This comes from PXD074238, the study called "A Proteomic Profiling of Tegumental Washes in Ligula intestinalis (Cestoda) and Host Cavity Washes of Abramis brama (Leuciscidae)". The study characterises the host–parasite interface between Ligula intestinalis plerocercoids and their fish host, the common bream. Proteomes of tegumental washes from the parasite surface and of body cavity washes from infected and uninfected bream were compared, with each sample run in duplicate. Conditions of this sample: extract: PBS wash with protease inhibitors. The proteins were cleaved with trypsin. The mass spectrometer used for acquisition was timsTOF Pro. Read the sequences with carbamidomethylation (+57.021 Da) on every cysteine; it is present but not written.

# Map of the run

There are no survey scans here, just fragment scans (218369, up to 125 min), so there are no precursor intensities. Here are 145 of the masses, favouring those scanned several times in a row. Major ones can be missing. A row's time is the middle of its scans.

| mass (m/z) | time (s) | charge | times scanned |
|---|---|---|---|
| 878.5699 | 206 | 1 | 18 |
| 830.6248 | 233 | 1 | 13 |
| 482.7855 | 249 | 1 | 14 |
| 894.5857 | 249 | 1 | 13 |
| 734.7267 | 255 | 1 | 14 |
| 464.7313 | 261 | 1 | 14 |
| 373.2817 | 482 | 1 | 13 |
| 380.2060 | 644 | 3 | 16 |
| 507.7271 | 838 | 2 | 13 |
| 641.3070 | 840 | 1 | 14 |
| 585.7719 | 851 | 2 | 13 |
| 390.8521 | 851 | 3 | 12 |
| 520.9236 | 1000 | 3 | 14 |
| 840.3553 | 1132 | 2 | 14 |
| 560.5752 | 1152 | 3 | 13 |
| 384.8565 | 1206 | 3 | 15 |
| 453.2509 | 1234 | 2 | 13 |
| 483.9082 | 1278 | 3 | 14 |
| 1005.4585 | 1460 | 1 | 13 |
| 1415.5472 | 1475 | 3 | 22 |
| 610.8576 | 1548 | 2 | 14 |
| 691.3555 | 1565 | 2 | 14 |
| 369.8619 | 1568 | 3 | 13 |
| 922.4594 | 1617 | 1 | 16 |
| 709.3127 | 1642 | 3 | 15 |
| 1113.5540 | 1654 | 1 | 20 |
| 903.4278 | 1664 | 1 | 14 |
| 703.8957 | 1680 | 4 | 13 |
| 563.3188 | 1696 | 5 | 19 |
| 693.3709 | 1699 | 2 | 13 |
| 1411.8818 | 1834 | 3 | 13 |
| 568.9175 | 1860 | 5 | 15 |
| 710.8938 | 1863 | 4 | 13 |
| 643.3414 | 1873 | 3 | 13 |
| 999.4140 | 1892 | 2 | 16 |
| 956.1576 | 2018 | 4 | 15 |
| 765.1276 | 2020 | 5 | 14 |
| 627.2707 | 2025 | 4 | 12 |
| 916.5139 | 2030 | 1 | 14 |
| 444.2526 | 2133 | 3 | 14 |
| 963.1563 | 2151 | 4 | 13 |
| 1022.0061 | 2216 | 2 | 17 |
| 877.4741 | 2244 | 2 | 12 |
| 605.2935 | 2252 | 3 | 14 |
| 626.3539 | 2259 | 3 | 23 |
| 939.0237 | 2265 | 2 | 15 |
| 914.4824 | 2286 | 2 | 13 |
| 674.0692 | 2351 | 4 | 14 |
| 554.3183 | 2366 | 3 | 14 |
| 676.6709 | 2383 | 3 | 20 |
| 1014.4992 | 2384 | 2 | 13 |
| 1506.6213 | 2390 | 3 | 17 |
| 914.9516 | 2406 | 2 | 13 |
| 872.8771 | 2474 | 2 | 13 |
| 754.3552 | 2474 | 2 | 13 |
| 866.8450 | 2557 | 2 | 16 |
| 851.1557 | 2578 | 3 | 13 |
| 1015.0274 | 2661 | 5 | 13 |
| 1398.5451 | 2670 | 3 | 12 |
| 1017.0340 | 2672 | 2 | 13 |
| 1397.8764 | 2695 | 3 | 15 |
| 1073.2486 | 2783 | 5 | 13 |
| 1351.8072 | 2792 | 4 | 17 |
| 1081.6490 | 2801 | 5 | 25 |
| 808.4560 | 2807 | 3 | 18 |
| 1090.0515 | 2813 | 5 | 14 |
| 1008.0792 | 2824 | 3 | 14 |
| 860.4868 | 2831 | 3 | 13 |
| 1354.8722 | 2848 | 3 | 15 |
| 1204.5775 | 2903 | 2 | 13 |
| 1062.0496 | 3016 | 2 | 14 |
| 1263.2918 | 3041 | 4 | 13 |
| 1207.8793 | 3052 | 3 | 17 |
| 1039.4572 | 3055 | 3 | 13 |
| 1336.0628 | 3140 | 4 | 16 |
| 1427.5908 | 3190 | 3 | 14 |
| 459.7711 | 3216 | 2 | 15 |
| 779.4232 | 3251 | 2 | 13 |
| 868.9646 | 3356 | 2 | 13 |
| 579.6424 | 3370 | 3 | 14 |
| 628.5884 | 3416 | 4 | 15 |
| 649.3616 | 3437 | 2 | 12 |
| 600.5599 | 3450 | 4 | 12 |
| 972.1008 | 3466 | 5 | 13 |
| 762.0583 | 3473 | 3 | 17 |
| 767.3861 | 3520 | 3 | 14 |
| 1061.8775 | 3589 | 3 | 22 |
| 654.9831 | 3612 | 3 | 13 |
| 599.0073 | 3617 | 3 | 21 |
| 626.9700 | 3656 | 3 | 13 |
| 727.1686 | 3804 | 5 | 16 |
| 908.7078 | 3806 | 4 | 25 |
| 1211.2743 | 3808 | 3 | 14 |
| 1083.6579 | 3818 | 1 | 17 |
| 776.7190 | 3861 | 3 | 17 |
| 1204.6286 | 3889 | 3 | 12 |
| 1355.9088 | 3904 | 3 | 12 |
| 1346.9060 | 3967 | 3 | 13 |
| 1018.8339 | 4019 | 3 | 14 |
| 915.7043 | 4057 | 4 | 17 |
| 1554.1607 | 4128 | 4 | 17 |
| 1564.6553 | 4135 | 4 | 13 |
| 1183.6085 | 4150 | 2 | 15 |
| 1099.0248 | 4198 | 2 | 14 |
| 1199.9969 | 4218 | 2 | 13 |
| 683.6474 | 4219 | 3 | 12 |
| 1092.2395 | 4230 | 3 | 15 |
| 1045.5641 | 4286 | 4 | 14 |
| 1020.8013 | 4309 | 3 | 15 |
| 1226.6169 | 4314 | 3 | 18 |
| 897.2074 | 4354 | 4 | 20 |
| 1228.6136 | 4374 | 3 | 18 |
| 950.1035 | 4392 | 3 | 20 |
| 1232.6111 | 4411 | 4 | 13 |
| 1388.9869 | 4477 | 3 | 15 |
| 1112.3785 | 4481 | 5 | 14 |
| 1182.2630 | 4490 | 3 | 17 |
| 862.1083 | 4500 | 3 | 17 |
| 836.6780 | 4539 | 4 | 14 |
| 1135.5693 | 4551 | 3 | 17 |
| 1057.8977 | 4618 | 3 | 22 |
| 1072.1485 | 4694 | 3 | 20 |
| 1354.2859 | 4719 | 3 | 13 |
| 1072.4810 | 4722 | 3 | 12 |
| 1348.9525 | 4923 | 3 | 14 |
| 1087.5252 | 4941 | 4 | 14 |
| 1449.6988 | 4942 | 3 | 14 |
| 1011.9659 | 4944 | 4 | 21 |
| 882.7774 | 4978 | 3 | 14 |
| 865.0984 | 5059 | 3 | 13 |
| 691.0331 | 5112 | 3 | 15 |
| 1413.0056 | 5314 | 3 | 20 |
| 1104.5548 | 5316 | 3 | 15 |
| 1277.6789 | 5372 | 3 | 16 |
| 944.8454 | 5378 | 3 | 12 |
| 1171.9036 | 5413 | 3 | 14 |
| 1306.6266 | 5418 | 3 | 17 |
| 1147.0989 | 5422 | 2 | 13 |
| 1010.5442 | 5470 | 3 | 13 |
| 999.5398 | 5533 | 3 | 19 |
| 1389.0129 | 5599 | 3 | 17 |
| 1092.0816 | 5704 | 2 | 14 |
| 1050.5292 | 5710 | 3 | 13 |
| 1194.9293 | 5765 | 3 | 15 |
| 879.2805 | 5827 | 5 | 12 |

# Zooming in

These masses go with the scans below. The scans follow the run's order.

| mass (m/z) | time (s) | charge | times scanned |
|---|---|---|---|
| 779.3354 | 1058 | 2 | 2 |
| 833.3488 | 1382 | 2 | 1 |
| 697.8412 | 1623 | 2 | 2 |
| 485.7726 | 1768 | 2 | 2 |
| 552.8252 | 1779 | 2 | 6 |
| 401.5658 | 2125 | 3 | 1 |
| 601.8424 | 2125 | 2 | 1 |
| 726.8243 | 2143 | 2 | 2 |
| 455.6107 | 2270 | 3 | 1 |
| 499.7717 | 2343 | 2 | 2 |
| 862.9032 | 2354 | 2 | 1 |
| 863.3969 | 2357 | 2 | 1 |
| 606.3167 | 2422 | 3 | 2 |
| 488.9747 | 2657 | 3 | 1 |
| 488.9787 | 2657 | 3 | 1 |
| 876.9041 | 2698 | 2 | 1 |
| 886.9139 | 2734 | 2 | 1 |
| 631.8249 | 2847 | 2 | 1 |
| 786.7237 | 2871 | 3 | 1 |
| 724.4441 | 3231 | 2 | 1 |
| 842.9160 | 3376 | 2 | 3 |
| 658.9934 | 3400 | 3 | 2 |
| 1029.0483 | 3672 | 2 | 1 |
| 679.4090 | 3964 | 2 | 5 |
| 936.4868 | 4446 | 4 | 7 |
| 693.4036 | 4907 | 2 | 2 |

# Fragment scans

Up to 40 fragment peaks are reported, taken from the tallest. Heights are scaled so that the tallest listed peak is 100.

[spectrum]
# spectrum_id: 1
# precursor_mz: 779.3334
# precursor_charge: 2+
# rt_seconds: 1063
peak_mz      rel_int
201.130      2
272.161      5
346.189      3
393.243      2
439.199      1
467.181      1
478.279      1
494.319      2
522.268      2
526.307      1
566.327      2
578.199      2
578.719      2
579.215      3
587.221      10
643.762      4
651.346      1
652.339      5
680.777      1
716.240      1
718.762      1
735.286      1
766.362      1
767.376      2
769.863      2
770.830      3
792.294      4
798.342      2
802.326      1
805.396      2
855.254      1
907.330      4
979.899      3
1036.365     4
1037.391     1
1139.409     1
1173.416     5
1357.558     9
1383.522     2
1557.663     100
Shortlist:
- SLAIHES[+27.9949]GCNDNGR | 90%
What each peak is:
y3	346.189
y6	735.286
y7	792.294
y8	907.330
y9	1036.365
y10	1173.416
y10^2	587.221
y11^2	643.762
y12	1357.558
b3	272.161
b6	651.346
b7	766.362
y10-NH3^2	578.719
b8-H2O	805.396
prec-NH3^2	770.830
prec	1557.663

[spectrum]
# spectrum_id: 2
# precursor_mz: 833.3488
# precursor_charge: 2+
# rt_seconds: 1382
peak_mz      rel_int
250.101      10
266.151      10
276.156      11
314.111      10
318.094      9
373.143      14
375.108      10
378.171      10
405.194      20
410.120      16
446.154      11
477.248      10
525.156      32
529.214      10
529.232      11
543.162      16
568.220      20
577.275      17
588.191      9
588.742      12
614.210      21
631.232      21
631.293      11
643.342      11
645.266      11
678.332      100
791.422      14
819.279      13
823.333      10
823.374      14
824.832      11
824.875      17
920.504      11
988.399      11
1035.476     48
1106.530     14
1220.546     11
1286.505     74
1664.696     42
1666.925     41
Shortlist:
- GDDSANADEITTAEEK | 99%
What each peak is:
y2	276.156
y3	405.194
y5	577.275
y6	678.332
y7	791.422
y9	1035.476
y10	1106.530
y11	1220.546
b4	375.108
b5	446.154
b7	631.232
b10	988.399
b6-NH3	543.162
b7-NH3	614.210
prec-NH3^2	824.832
internal DDS	318.094

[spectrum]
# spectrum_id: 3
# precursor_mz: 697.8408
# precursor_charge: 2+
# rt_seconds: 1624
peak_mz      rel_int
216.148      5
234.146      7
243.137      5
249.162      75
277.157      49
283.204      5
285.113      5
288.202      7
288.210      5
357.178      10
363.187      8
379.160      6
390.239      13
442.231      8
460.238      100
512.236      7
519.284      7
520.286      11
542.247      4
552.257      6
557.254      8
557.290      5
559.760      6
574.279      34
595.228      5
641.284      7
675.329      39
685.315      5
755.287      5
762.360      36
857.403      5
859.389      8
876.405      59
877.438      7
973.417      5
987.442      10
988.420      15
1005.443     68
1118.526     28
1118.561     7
Shortlist: unknown

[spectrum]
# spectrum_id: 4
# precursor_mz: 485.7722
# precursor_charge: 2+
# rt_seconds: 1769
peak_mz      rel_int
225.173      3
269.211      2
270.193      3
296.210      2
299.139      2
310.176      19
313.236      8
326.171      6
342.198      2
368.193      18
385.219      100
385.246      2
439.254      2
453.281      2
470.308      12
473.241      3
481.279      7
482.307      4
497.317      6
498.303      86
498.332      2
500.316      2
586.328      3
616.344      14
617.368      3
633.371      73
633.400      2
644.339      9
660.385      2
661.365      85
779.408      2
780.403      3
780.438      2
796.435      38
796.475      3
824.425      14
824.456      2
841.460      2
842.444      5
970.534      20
Shortlist:
- RLDLYYK | 95%
What each peak is:
y2	310.176
y3	473.241
y4	586.328
b2	270.193
b3	385.219
b4	498.303
b5	661.365
b6	824.425
y6-H2O	796.435
b3-NH3	368.193
b4-NH3	481.279
b5-NH3	644.339
a4	470.308
a5	633.371
prec	970.534

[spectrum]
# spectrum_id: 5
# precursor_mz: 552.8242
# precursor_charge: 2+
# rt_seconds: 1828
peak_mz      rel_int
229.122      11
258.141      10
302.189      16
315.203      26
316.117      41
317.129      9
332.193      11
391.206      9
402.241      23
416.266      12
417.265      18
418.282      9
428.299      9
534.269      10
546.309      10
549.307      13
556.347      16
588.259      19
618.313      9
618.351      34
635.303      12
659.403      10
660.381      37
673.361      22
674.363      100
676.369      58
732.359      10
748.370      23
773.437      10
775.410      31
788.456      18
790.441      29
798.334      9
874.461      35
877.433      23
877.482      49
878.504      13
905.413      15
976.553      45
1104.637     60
Shortlist:
- KVSLQFSPAK | 99%
What each peak is:
y4	402.241
y5	549.307
y8	877.482
y9	976.553
b3	315.203
b5	556.347
b7	790.441

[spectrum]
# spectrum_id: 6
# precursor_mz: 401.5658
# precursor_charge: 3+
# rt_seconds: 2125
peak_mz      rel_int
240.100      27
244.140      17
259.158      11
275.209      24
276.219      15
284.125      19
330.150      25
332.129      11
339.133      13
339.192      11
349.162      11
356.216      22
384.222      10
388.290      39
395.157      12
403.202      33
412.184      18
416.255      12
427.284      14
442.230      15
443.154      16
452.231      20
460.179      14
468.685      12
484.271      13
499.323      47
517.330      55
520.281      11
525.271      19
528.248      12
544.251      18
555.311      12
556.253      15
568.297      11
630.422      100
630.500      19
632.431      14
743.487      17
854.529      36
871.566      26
Shortlist:
- MAEQILELKK | 99%
What each peak is:
y2	275.209
y3	388.290
y5	630.422
y7	871.566
b3	332.129
y4-H2O	499.323
y7-H2O^2	427.284
b9-NH3^2	520.281
internal AEQI	442.230

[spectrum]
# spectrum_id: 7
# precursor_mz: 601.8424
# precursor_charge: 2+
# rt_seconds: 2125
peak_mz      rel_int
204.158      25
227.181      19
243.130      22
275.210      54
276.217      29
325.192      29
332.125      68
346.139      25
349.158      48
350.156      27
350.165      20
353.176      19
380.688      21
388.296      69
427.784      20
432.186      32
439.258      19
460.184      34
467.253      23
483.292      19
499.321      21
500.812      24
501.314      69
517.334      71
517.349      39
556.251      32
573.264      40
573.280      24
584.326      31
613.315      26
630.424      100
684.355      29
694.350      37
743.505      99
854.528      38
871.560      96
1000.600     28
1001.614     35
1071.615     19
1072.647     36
The same neutral mass as scan 6, in a different charge state and at about the same time. Recurring here: scan 6's b3, y2, y3, y5 and y7.
Shortlist:
- MAEQILELKK | 99%
What each peak is:
y2	275.210
y3	388.296
y4	517.334
y5	630.424
y6	743.505
y7	871.560
y8	1000.600
y8^2	500.812
b3	332.125
b4	460.184
b5	573.264
y4-H2O	499.321
y7-NH3	854.528
b5-NH3	556.251

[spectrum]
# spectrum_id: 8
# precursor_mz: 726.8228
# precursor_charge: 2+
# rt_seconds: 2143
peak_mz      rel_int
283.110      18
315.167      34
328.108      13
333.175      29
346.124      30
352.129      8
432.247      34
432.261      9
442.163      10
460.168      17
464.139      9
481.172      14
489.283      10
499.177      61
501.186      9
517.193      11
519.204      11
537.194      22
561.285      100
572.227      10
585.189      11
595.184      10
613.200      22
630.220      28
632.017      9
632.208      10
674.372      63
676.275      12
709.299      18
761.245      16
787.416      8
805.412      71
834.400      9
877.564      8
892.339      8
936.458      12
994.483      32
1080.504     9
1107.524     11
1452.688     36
Shortlist:
- ESENGMMLEVEGK | 99%
What each peak is:
y3	333.175
y4	432.247
y5	561.285
y6	674.372
y7	805.412
y8	936.458
y10	1107.524
b3	346.124
b4	460.168
b5	517.193
b8	892.339
y3-H2O	315.167
y7-H2O	787.416
b3-H2O	328.108
b4-H2O	442.163
b5-H2O	499.177
b6-H2O	630.220
b7-H2O	761.245

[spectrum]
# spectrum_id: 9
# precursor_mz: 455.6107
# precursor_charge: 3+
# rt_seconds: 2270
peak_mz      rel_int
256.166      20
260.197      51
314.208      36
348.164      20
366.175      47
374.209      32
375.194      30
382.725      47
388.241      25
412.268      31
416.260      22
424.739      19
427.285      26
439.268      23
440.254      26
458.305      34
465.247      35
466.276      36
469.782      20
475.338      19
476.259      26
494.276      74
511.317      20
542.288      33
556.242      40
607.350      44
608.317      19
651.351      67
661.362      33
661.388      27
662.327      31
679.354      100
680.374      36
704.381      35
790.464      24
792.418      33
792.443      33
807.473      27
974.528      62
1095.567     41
Shortlist:
- ANKLDHIVTIIK | 90%
What each peak is:
y2	260.197
y7^2	412.268
y8^2	469.782
b5	542.288
b6	679.354
b7	792.443
b6-NH3	662.327
b9-H2O	974.528
a6	651.351
internal IVT	314.208
internal LDH	366.175

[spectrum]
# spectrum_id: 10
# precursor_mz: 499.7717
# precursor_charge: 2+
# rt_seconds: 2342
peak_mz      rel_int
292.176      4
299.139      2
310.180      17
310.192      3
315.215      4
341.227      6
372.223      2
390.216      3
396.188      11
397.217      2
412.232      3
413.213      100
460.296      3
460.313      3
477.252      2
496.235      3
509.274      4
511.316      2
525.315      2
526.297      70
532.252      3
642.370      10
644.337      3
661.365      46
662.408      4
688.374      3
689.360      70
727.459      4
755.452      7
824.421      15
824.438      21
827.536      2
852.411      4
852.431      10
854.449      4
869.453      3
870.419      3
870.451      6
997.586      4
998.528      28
Compared with scan 4, the neutral mass is about 28.00 Da heavier. The peaks in common include that scan's y2. Shifted by that mass: scan 4's b3 to 413.213, b4 to 526.297, b5 to 689.360, b6 to 852.431.
Shortlist:
- [+27.9949]-RLDLYYK | 70%
What each peak is:
y2	310.180
b3	413.213
b4	526.297
b5	689.360
b6	852.431
b3-NH3	396.188
b4-NH3	509.274
a5	661.365
prec	998.528

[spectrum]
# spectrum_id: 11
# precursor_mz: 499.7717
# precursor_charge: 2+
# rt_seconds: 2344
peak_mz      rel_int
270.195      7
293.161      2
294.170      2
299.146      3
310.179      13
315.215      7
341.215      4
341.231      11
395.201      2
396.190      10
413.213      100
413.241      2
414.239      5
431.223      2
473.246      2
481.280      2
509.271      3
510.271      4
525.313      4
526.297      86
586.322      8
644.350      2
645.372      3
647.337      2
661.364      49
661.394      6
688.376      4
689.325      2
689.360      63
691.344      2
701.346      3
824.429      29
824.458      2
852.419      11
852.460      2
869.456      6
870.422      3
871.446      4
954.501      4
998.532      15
Compared with scan 4, this peptide measures about 28.00 Da heavier. Recurring here: scan 4's y2 and y4. Moved by the same mass: that scan's b3 to 413.213, b4 to 526.297, b5 to 689.360, b6 to 852.419.
Shortlist:
- [+27.9949]-RLDLYYK | 85%
What each peak is:
y2	310.179
y4	586.322
y5	701.346
b3	413.213
b4	526.297
b5	689.360
b6	852.419
b3-H2O	395.201
b3-NH3	396.190
b4-NH3	509.271
a2	270.195
a5	661.364
a6	824.429
prec	998.532

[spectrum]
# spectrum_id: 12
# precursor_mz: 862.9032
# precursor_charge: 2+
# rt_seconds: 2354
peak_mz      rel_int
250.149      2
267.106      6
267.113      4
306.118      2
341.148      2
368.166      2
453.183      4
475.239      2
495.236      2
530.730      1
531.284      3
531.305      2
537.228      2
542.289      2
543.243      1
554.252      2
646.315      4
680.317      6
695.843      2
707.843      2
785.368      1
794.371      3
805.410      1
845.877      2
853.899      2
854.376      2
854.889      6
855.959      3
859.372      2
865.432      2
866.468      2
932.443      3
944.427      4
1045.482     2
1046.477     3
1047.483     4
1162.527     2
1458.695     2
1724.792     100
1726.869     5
Shortlist:
- HEWQVNGLDDIQDR | 90%
What each peak is:
y4	531.284
y5	646.315
y9	1045.482
y12	1458.695
b2	267.106
b3	453.183
b5	680.317
b6	794.371
y13-H2O^2	785.368
prec-H2O^2	853.899
prec-NH3^2	854.376
prec	1724.792

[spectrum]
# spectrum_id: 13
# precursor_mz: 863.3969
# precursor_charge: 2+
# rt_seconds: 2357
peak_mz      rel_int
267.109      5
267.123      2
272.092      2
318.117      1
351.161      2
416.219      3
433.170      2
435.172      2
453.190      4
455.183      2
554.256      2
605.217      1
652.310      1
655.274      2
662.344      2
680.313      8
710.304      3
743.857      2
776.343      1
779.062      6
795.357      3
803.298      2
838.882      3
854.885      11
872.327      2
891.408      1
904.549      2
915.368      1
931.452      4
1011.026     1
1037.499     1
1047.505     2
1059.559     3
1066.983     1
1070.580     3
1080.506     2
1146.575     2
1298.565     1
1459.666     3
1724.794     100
Compared with scan 12, this peptide measures about 0.99 Da heavier. Recurring here: that scan's b2, b3 and b5. Shifted by that mass: scan 12's b6 to 795.357, y12 to 1459.666.
Shortlist:
- HEWQVN[+0.9840]GLDDIQDR | 50%
What each peak is:
y8	931.452
y12	1459.666
b2	267.109
b3	453.190
b5	680.313
b6	795.357
b13^2	776.343
b3-H2O	435.172
b12-NH3^2	710.304
prec-NH3^2	854.885

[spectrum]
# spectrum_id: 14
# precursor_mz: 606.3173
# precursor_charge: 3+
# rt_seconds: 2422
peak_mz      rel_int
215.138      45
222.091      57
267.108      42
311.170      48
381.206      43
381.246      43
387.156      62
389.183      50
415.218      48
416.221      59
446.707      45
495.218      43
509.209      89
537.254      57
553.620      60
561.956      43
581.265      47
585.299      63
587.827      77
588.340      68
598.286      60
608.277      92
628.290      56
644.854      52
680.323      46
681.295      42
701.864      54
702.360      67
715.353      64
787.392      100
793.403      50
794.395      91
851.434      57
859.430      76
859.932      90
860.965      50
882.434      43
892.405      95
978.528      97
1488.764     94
Shortlist:
- VDLSNNPVAIEHIHMK | 90%
What each peak is:
y6	794.395
y8	978.528
y10^2	587.827
y11^2	644.854
y15^2	859.430
b4	415.218
b13^2	701.864
y6-NH3^2	389.183
y14-NH3^2	793.403
internal NPV	311.170
internal PVAI	381.246
b13^2 iso1	702.360
y15^2 iso1	859.932

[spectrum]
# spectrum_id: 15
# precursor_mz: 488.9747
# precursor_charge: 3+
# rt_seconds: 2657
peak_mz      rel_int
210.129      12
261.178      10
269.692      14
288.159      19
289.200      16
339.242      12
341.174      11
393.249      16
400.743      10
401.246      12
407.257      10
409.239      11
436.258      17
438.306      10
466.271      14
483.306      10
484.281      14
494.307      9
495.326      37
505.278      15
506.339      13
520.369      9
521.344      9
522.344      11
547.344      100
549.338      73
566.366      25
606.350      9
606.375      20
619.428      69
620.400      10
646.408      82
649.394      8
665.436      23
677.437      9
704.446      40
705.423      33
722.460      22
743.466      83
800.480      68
Shortlist:
- QVKPLVGPVSTVLK | 90%
What each peak is:
y5	547.344
y6	646.408
y7	743.466
y8	800.480
y8^2	400.743
b5	566.366
b6	665.436
b7	722.460
b4-NH3	436.258
b5-NH3	549.338
b7-H2O	704.446
b7-NH3	705.423
b8-H2O^2	401.246
b10-H2O^2	494.307
prec-NH3^3	483.306
internal KPL	339.242
internal VKPL	438.306

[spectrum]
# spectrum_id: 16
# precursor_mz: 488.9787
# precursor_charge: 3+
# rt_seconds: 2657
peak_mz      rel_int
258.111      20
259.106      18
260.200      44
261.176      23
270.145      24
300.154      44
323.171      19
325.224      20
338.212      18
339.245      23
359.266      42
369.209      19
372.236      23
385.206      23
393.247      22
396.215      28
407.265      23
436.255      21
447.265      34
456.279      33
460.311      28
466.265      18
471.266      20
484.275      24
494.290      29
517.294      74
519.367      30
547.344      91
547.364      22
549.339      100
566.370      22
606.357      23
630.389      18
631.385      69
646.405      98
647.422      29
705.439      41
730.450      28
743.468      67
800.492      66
Same precursor as scan 15 and at about the same time. The peaks in common include scan 15's b5, y5, y6, y7 and y8.
Shortlist:
- QVKPLVGPVSTVLK | 99%
What each peak is:
y2	260.200
y3	359.266
y4	460.311
y5	547.344
y6	646.405
y7	743.468
y7^2	372.236
y8	800.492
b5	566.370
b4-NH3	436.255
b5-NH3	549.339
b6-H2O	647.422
b7-NH3	705.439
internal VKP	325.224
internal PVST	385.206
internal PVSTV	484.275

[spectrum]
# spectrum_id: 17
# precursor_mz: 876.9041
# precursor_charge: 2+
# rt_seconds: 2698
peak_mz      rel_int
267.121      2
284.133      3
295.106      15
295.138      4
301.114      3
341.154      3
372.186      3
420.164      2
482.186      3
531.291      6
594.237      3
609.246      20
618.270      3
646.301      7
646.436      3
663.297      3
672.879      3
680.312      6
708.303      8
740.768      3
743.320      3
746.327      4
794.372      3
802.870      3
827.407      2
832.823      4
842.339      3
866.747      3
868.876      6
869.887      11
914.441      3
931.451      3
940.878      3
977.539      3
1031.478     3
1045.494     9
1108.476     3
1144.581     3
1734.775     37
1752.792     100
Shortlist:
- [+27.9949]-HEWQVNGLDDIQDR | 35%
What each peak is:
y4	531.291
y8	931.451
y9	1045.494
y10	1144.581
y13^2	794.372
b2	295.106
b4	609.246
b5	708.303
y6-H2O	743.320
prec	1752.792

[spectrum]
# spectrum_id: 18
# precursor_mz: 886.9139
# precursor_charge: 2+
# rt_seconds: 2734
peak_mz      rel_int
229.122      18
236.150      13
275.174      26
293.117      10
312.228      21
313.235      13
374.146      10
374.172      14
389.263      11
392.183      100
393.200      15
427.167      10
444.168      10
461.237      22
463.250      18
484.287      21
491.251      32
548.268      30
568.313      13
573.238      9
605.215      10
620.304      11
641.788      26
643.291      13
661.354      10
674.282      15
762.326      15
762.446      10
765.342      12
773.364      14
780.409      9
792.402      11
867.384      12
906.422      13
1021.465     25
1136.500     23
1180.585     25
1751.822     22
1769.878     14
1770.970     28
Shortlist:
- VEYVFNDNMISQGEK | 99%
What each peak is:
y4	461.237
y5	548.268
y6	661.354
y7	792.402
y9	1021.465
y11^2	641.788
b2	229.122
b3	392.183
b4	491.251
b7	867.384
b3-H2O	374.172
b5-H2O	620.304

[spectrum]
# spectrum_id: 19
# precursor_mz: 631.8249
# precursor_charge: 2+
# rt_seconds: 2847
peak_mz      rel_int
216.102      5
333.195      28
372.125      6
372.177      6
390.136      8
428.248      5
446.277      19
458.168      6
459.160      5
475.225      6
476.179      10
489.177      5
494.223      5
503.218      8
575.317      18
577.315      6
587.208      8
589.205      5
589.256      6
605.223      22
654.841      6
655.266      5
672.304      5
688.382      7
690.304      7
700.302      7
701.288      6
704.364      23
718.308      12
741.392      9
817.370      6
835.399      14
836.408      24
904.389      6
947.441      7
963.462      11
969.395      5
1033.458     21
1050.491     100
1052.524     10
Shortlist:
- VISQMEEIWK | 99%
What each peak is:
y2	333.195
y3	446.277
y4	575.317
y5	704.364
y6	835.399
y7	963.462
y8	1050.491
b4	428.248
b7	817.370
y8-NH3	1033.458
internal EEI	372.177
internal SQME	476.179
internal MEEI	503.218

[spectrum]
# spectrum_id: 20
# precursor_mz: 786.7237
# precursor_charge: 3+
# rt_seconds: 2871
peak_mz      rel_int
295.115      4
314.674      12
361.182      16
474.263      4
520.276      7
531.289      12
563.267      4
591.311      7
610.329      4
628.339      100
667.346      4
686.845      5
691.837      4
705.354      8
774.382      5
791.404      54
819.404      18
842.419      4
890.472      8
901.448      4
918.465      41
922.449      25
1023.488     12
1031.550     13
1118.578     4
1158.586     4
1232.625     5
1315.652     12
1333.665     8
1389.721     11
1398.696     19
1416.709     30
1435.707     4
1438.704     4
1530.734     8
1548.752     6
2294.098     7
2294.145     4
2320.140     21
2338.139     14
Shortlist:
- KDLYANNVLSGGTTM[+15.9949]YPGIGDR | 90%
What each peak is:
b4	520.276
b5	591.311
b6	705.354
b7	819.404
b8	918.465
b9	1031.550
b10	1118.578
b12	1232.625
b13	1333.665
b13^2	667.346
b8-NH3	901.448
b11-NH3	1158.586
b13-H2O	1315.652
b14-H2O	1416.709
a7	791.404
a8	890.472

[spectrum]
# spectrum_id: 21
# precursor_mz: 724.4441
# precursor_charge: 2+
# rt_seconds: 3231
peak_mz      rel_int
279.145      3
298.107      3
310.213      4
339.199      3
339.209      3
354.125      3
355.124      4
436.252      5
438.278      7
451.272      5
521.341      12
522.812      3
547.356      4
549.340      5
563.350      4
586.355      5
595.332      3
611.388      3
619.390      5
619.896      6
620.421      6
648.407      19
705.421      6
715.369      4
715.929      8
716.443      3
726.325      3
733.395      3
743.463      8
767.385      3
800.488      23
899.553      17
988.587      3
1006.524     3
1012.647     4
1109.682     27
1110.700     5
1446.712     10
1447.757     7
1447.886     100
Against scan 15, the neutral mass is about 17.03 Da lighter. Shared peaks include scan 15's y7 and y8. Moved by the same mass: scan 15's b5 to 549.340, b6 to 648.407, b7 to 705.421.
Shortlist:
- [-17.0265]-QVKPLVGPVSTVLK | 99%
What each peak is:
y7	743.463
y8	800.488
y9	899.553
y10	1012.647
y11	1109.682
y12^2	619.390
b3	339.199
b4	436.252
b5	549.340
b6	648.407
b7	705.421
b9^2	451.272
b10	988.587
a5	521.341
prec-NH3^2	715.929
prec	1447.886
internal PLV	310.213
internal PLVGPV	563.350
y12^2 iso1	619.896

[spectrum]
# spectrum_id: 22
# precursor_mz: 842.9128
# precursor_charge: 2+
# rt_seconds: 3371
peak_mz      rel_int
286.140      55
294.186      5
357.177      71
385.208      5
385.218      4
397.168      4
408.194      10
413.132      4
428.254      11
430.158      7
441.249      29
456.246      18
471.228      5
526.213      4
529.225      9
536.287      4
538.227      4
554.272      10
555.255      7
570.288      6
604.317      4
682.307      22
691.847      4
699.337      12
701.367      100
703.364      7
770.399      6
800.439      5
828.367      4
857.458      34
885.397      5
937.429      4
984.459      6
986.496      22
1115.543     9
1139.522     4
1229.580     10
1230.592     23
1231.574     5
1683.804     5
Shortlist:
- DAVAVNEEGVPYFFK | 99%
What each peak is:
y2	294.186
y3	441.249
y4	604.317
y5	701.367
y6	800.439
y7	857.458
y8	986.496
y9	1115.543
y10	1229.580
b3	286.140
b4	357.177
b5	456.246
b6	570.288
b7	699.337
b8	828.367
b9	885.397
b10	984.459
y12-NH3^2	691.847
b7-NH3	682.307
a5	428.254
internal PYF	408.194
internal NEEG	430.158

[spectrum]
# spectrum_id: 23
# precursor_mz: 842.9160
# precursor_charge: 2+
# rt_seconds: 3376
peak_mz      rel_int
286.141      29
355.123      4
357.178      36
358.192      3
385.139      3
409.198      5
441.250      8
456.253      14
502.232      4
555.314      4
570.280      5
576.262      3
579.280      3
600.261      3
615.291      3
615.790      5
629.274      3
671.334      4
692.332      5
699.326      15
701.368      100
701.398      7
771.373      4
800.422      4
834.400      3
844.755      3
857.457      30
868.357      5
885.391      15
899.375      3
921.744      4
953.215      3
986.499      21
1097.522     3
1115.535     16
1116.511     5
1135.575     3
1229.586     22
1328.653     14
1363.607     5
Same precursor as scan 22 and at about the same time. The peaks in common include scan 22's b9, y3, y5, y6, y7, y8, y9 and y10.
Shortlist:
- DAVAVNEEGVPYFFK | 99%
What each peak is:
y3	441.250
y5	701.368
y6	800.422
y7	857.457
y8	986.499
y9	1115.535
y10	1229.586
y10^2	615.291
y11	1328.653
b3	286.141
b4	357.178
b5	456.253
b6	570.280
b7	699.326
b9	885.391
y9-H2O	1097.522
b9-NH3	868.357
a7	671.334
prec-NH3^2	834.400
y10^2 iso1	615.790

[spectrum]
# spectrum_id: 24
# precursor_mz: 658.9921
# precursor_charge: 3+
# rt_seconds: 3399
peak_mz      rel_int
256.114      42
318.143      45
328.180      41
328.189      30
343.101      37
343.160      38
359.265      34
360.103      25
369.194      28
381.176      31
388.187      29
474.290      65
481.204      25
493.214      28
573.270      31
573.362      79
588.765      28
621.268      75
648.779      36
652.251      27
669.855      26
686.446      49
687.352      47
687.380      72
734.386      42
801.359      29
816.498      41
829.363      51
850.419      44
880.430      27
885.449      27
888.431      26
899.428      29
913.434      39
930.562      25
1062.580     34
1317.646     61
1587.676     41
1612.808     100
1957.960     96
Shortlist:
- QAYFEKYDDELVDVLK | 90%
What each peak is:
y3	359.265
y4	474.290
y5	573.362
y6	686.446
y13	1612.808
y14^2	888.431
b4-NH3	493.214
b5-H2O	621.268
internal LVD	328.189
internal DDE	360.103

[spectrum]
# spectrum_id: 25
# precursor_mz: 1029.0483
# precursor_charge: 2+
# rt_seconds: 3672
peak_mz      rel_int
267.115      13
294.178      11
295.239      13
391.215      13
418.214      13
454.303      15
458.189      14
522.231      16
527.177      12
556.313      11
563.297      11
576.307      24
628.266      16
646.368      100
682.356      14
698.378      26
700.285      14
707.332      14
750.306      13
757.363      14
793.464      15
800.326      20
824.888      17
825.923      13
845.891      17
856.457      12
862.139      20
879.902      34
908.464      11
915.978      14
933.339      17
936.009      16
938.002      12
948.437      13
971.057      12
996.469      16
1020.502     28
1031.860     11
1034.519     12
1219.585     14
Shortlist:
- LIINEDLNSGTQIPFINR | 50%
What each peak is:
y5	646.368
y16^2	915.978
b4	454.303
b6	698.378
b8-NH3	908.464

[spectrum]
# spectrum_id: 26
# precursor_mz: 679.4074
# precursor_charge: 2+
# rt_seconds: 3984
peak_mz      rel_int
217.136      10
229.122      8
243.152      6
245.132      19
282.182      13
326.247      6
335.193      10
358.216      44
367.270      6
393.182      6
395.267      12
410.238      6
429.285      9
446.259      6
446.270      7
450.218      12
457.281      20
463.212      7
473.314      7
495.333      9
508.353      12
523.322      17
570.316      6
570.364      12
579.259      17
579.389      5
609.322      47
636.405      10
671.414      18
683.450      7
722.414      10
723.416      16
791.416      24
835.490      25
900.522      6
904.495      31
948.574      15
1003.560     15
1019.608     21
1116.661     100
Shortlist:
- IGAPALLLYIDAK | 99%
What each peak is:
y4	446.259
y5	609.322
y7	835.490
y8	948.574
y9	1019.608
y10	1116.661
b5	410.238
b6	523.322
b7	636.405
internal PAL	282.182
internal PALLLY	671.414

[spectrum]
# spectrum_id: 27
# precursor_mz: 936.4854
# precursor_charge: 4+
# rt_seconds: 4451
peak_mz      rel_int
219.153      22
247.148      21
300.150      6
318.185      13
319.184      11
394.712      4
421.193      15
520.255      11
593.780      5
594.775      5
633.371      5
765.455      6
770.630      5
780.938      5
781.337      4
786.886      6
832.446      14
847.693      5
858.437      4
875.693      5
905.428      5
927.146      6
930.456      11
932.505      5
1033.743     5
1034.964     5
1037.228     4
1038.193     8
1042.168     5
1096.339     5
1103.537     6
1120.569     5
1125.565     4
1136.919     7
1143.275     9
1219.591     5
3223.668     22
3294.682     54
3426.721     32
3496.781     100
Shortlist: no confident match

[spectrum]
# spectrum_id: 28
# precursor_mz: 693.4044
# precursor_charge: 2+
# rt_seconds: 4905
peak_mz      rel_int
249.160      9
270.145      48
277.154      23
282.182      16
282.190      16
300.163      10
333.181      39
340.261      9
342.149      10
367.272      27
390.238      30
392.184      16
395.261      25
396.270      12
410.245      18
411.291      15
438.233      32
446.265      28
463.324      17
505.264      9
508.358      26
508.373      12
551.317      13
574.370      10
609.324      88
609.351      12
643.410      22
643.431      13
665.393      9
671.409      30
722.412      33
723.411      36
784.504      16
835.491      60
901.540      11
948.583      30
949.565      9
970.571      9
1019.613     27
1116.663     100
Relative to scan 26, the neutral mass is about 27.99 Da heavier. Recurring here: that scan's y4, y5, y7, y8, y9 and y10. Shifted by that mass: scan 26's b5 to 438.233, b6 to 551.317.
Shortlist:
- [+27.9949]-IGAPALLLYIDAK | 90%
What each peak is:
y3	333.181
y4	446.265
y5	609.324
y6	722.412
y7	835.491
y8	948.583
y9	1019.613
y10	1116.663
b3	270.145
b5	438.233
b6	551.317
internal LY-CO	249.160
internal LY	277.154
internal PAL	282.182
internal LLL	340.261
internal LLY	390.238
internal YID	392.184
internal LYID	505.264
internal PALLLY	671.409

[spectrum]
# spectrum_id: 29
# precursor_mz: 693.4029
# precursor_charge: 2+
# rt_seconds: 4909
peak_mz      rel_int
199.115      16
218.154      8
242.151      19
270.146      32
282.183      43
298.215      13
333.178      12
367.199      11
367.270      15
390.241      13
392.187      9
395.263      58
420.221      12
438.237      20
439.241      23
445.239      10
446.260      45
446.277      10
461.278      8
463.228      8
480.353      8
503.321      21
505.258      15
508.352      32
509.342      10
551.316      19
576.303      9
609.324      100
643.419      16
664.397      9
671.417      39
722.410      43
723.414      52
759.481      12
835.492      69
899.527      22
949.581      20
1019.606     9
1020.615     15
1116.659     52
Same precursor as scan 28 and at about the same time. Shared peaks include that scan's b6, y3, y4, y5, y6, y7, y9 and y10.
Shortlist:
- [+27.9949]-IGAPALLLYIDAK | 80%
What each peak is:
y2	218.154
y3	333.178
y4	446.260
y5	609.324
y6	722.410
y7	835.492
y9	1019.606
y10	1116.659
b3	270.146
b4	367.199
b5	438.237
b6	551.316
b7	664.397
b5-H2O	420.221
b8-H2O	759.481
a3	242.151
internal PAL	282.183
internal ALL	298.215
internal LLY	390.241
internal PALL	395.263
internal LLLY	503.321
internal PALLL	508.352
internal PALLLY	671.417

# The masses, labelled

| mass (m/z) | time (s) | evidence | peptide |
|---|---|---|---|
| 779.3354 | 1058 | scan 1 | SLAIHES[+27.9949]GCNDNGR |
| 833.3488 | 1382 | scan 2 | GDDSANADEITTAEEK |
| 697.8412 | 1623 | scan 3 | unknown |
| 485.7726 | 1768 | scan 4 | RLDLYYK |
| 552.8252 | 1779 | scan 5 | KVSLQFSPAK |
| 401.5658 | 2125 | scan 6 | MAEQILELKK |
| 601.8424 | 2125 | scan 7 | MAEQILELKK |
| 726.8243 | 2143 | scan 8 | ESENGMMLEVEGK |
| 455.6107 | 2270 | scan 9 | ANKLDHIVTIIK |
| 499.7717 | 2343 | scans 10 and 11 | [+27.9949]-RLDLYYK |
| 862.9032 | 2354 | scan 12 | HEWQVNGLDDIQDR |
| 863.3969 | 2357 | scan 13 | HEWQVN[+0.9840]GLDDIQDR (uncertain) |
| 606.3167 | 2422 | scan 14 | VDLSNNPVAIEHIHMK |
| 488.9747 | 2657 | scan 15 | QVKPLVGPVSTVLK |
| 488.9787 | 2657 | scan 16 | QVKPLVGPVSTVLK |
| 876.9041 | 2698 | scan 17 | [+27.9949]-HEWQVNGLDDIQDR (only a guess) |
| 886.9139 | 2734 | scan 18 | VEYVFNDNMISQGEK |
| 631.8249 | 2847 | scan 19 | VISQMEEIWK |
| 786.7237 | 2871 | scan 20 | KDLYANNVLSGGTTM[+15.9949]YPGIGDR |
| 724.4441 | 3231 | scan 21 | [-17.0265]-QVKPLVGPVSTVLK |
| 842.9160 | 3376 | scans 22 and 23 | DAVAVNEEGVPYFFK |
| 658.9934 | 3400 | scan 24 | QAYFEKYDDELVDVLK |
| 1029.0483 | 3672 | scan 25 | LIINEDLNSGTQIPFINR (uncertain) |
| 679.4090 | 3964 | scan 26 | IGAPALLLYIDAK |
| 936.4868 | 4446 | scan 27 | unknown |
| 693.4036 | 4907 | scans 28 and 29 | [+27.9949]-IGAPALLLYIDAK |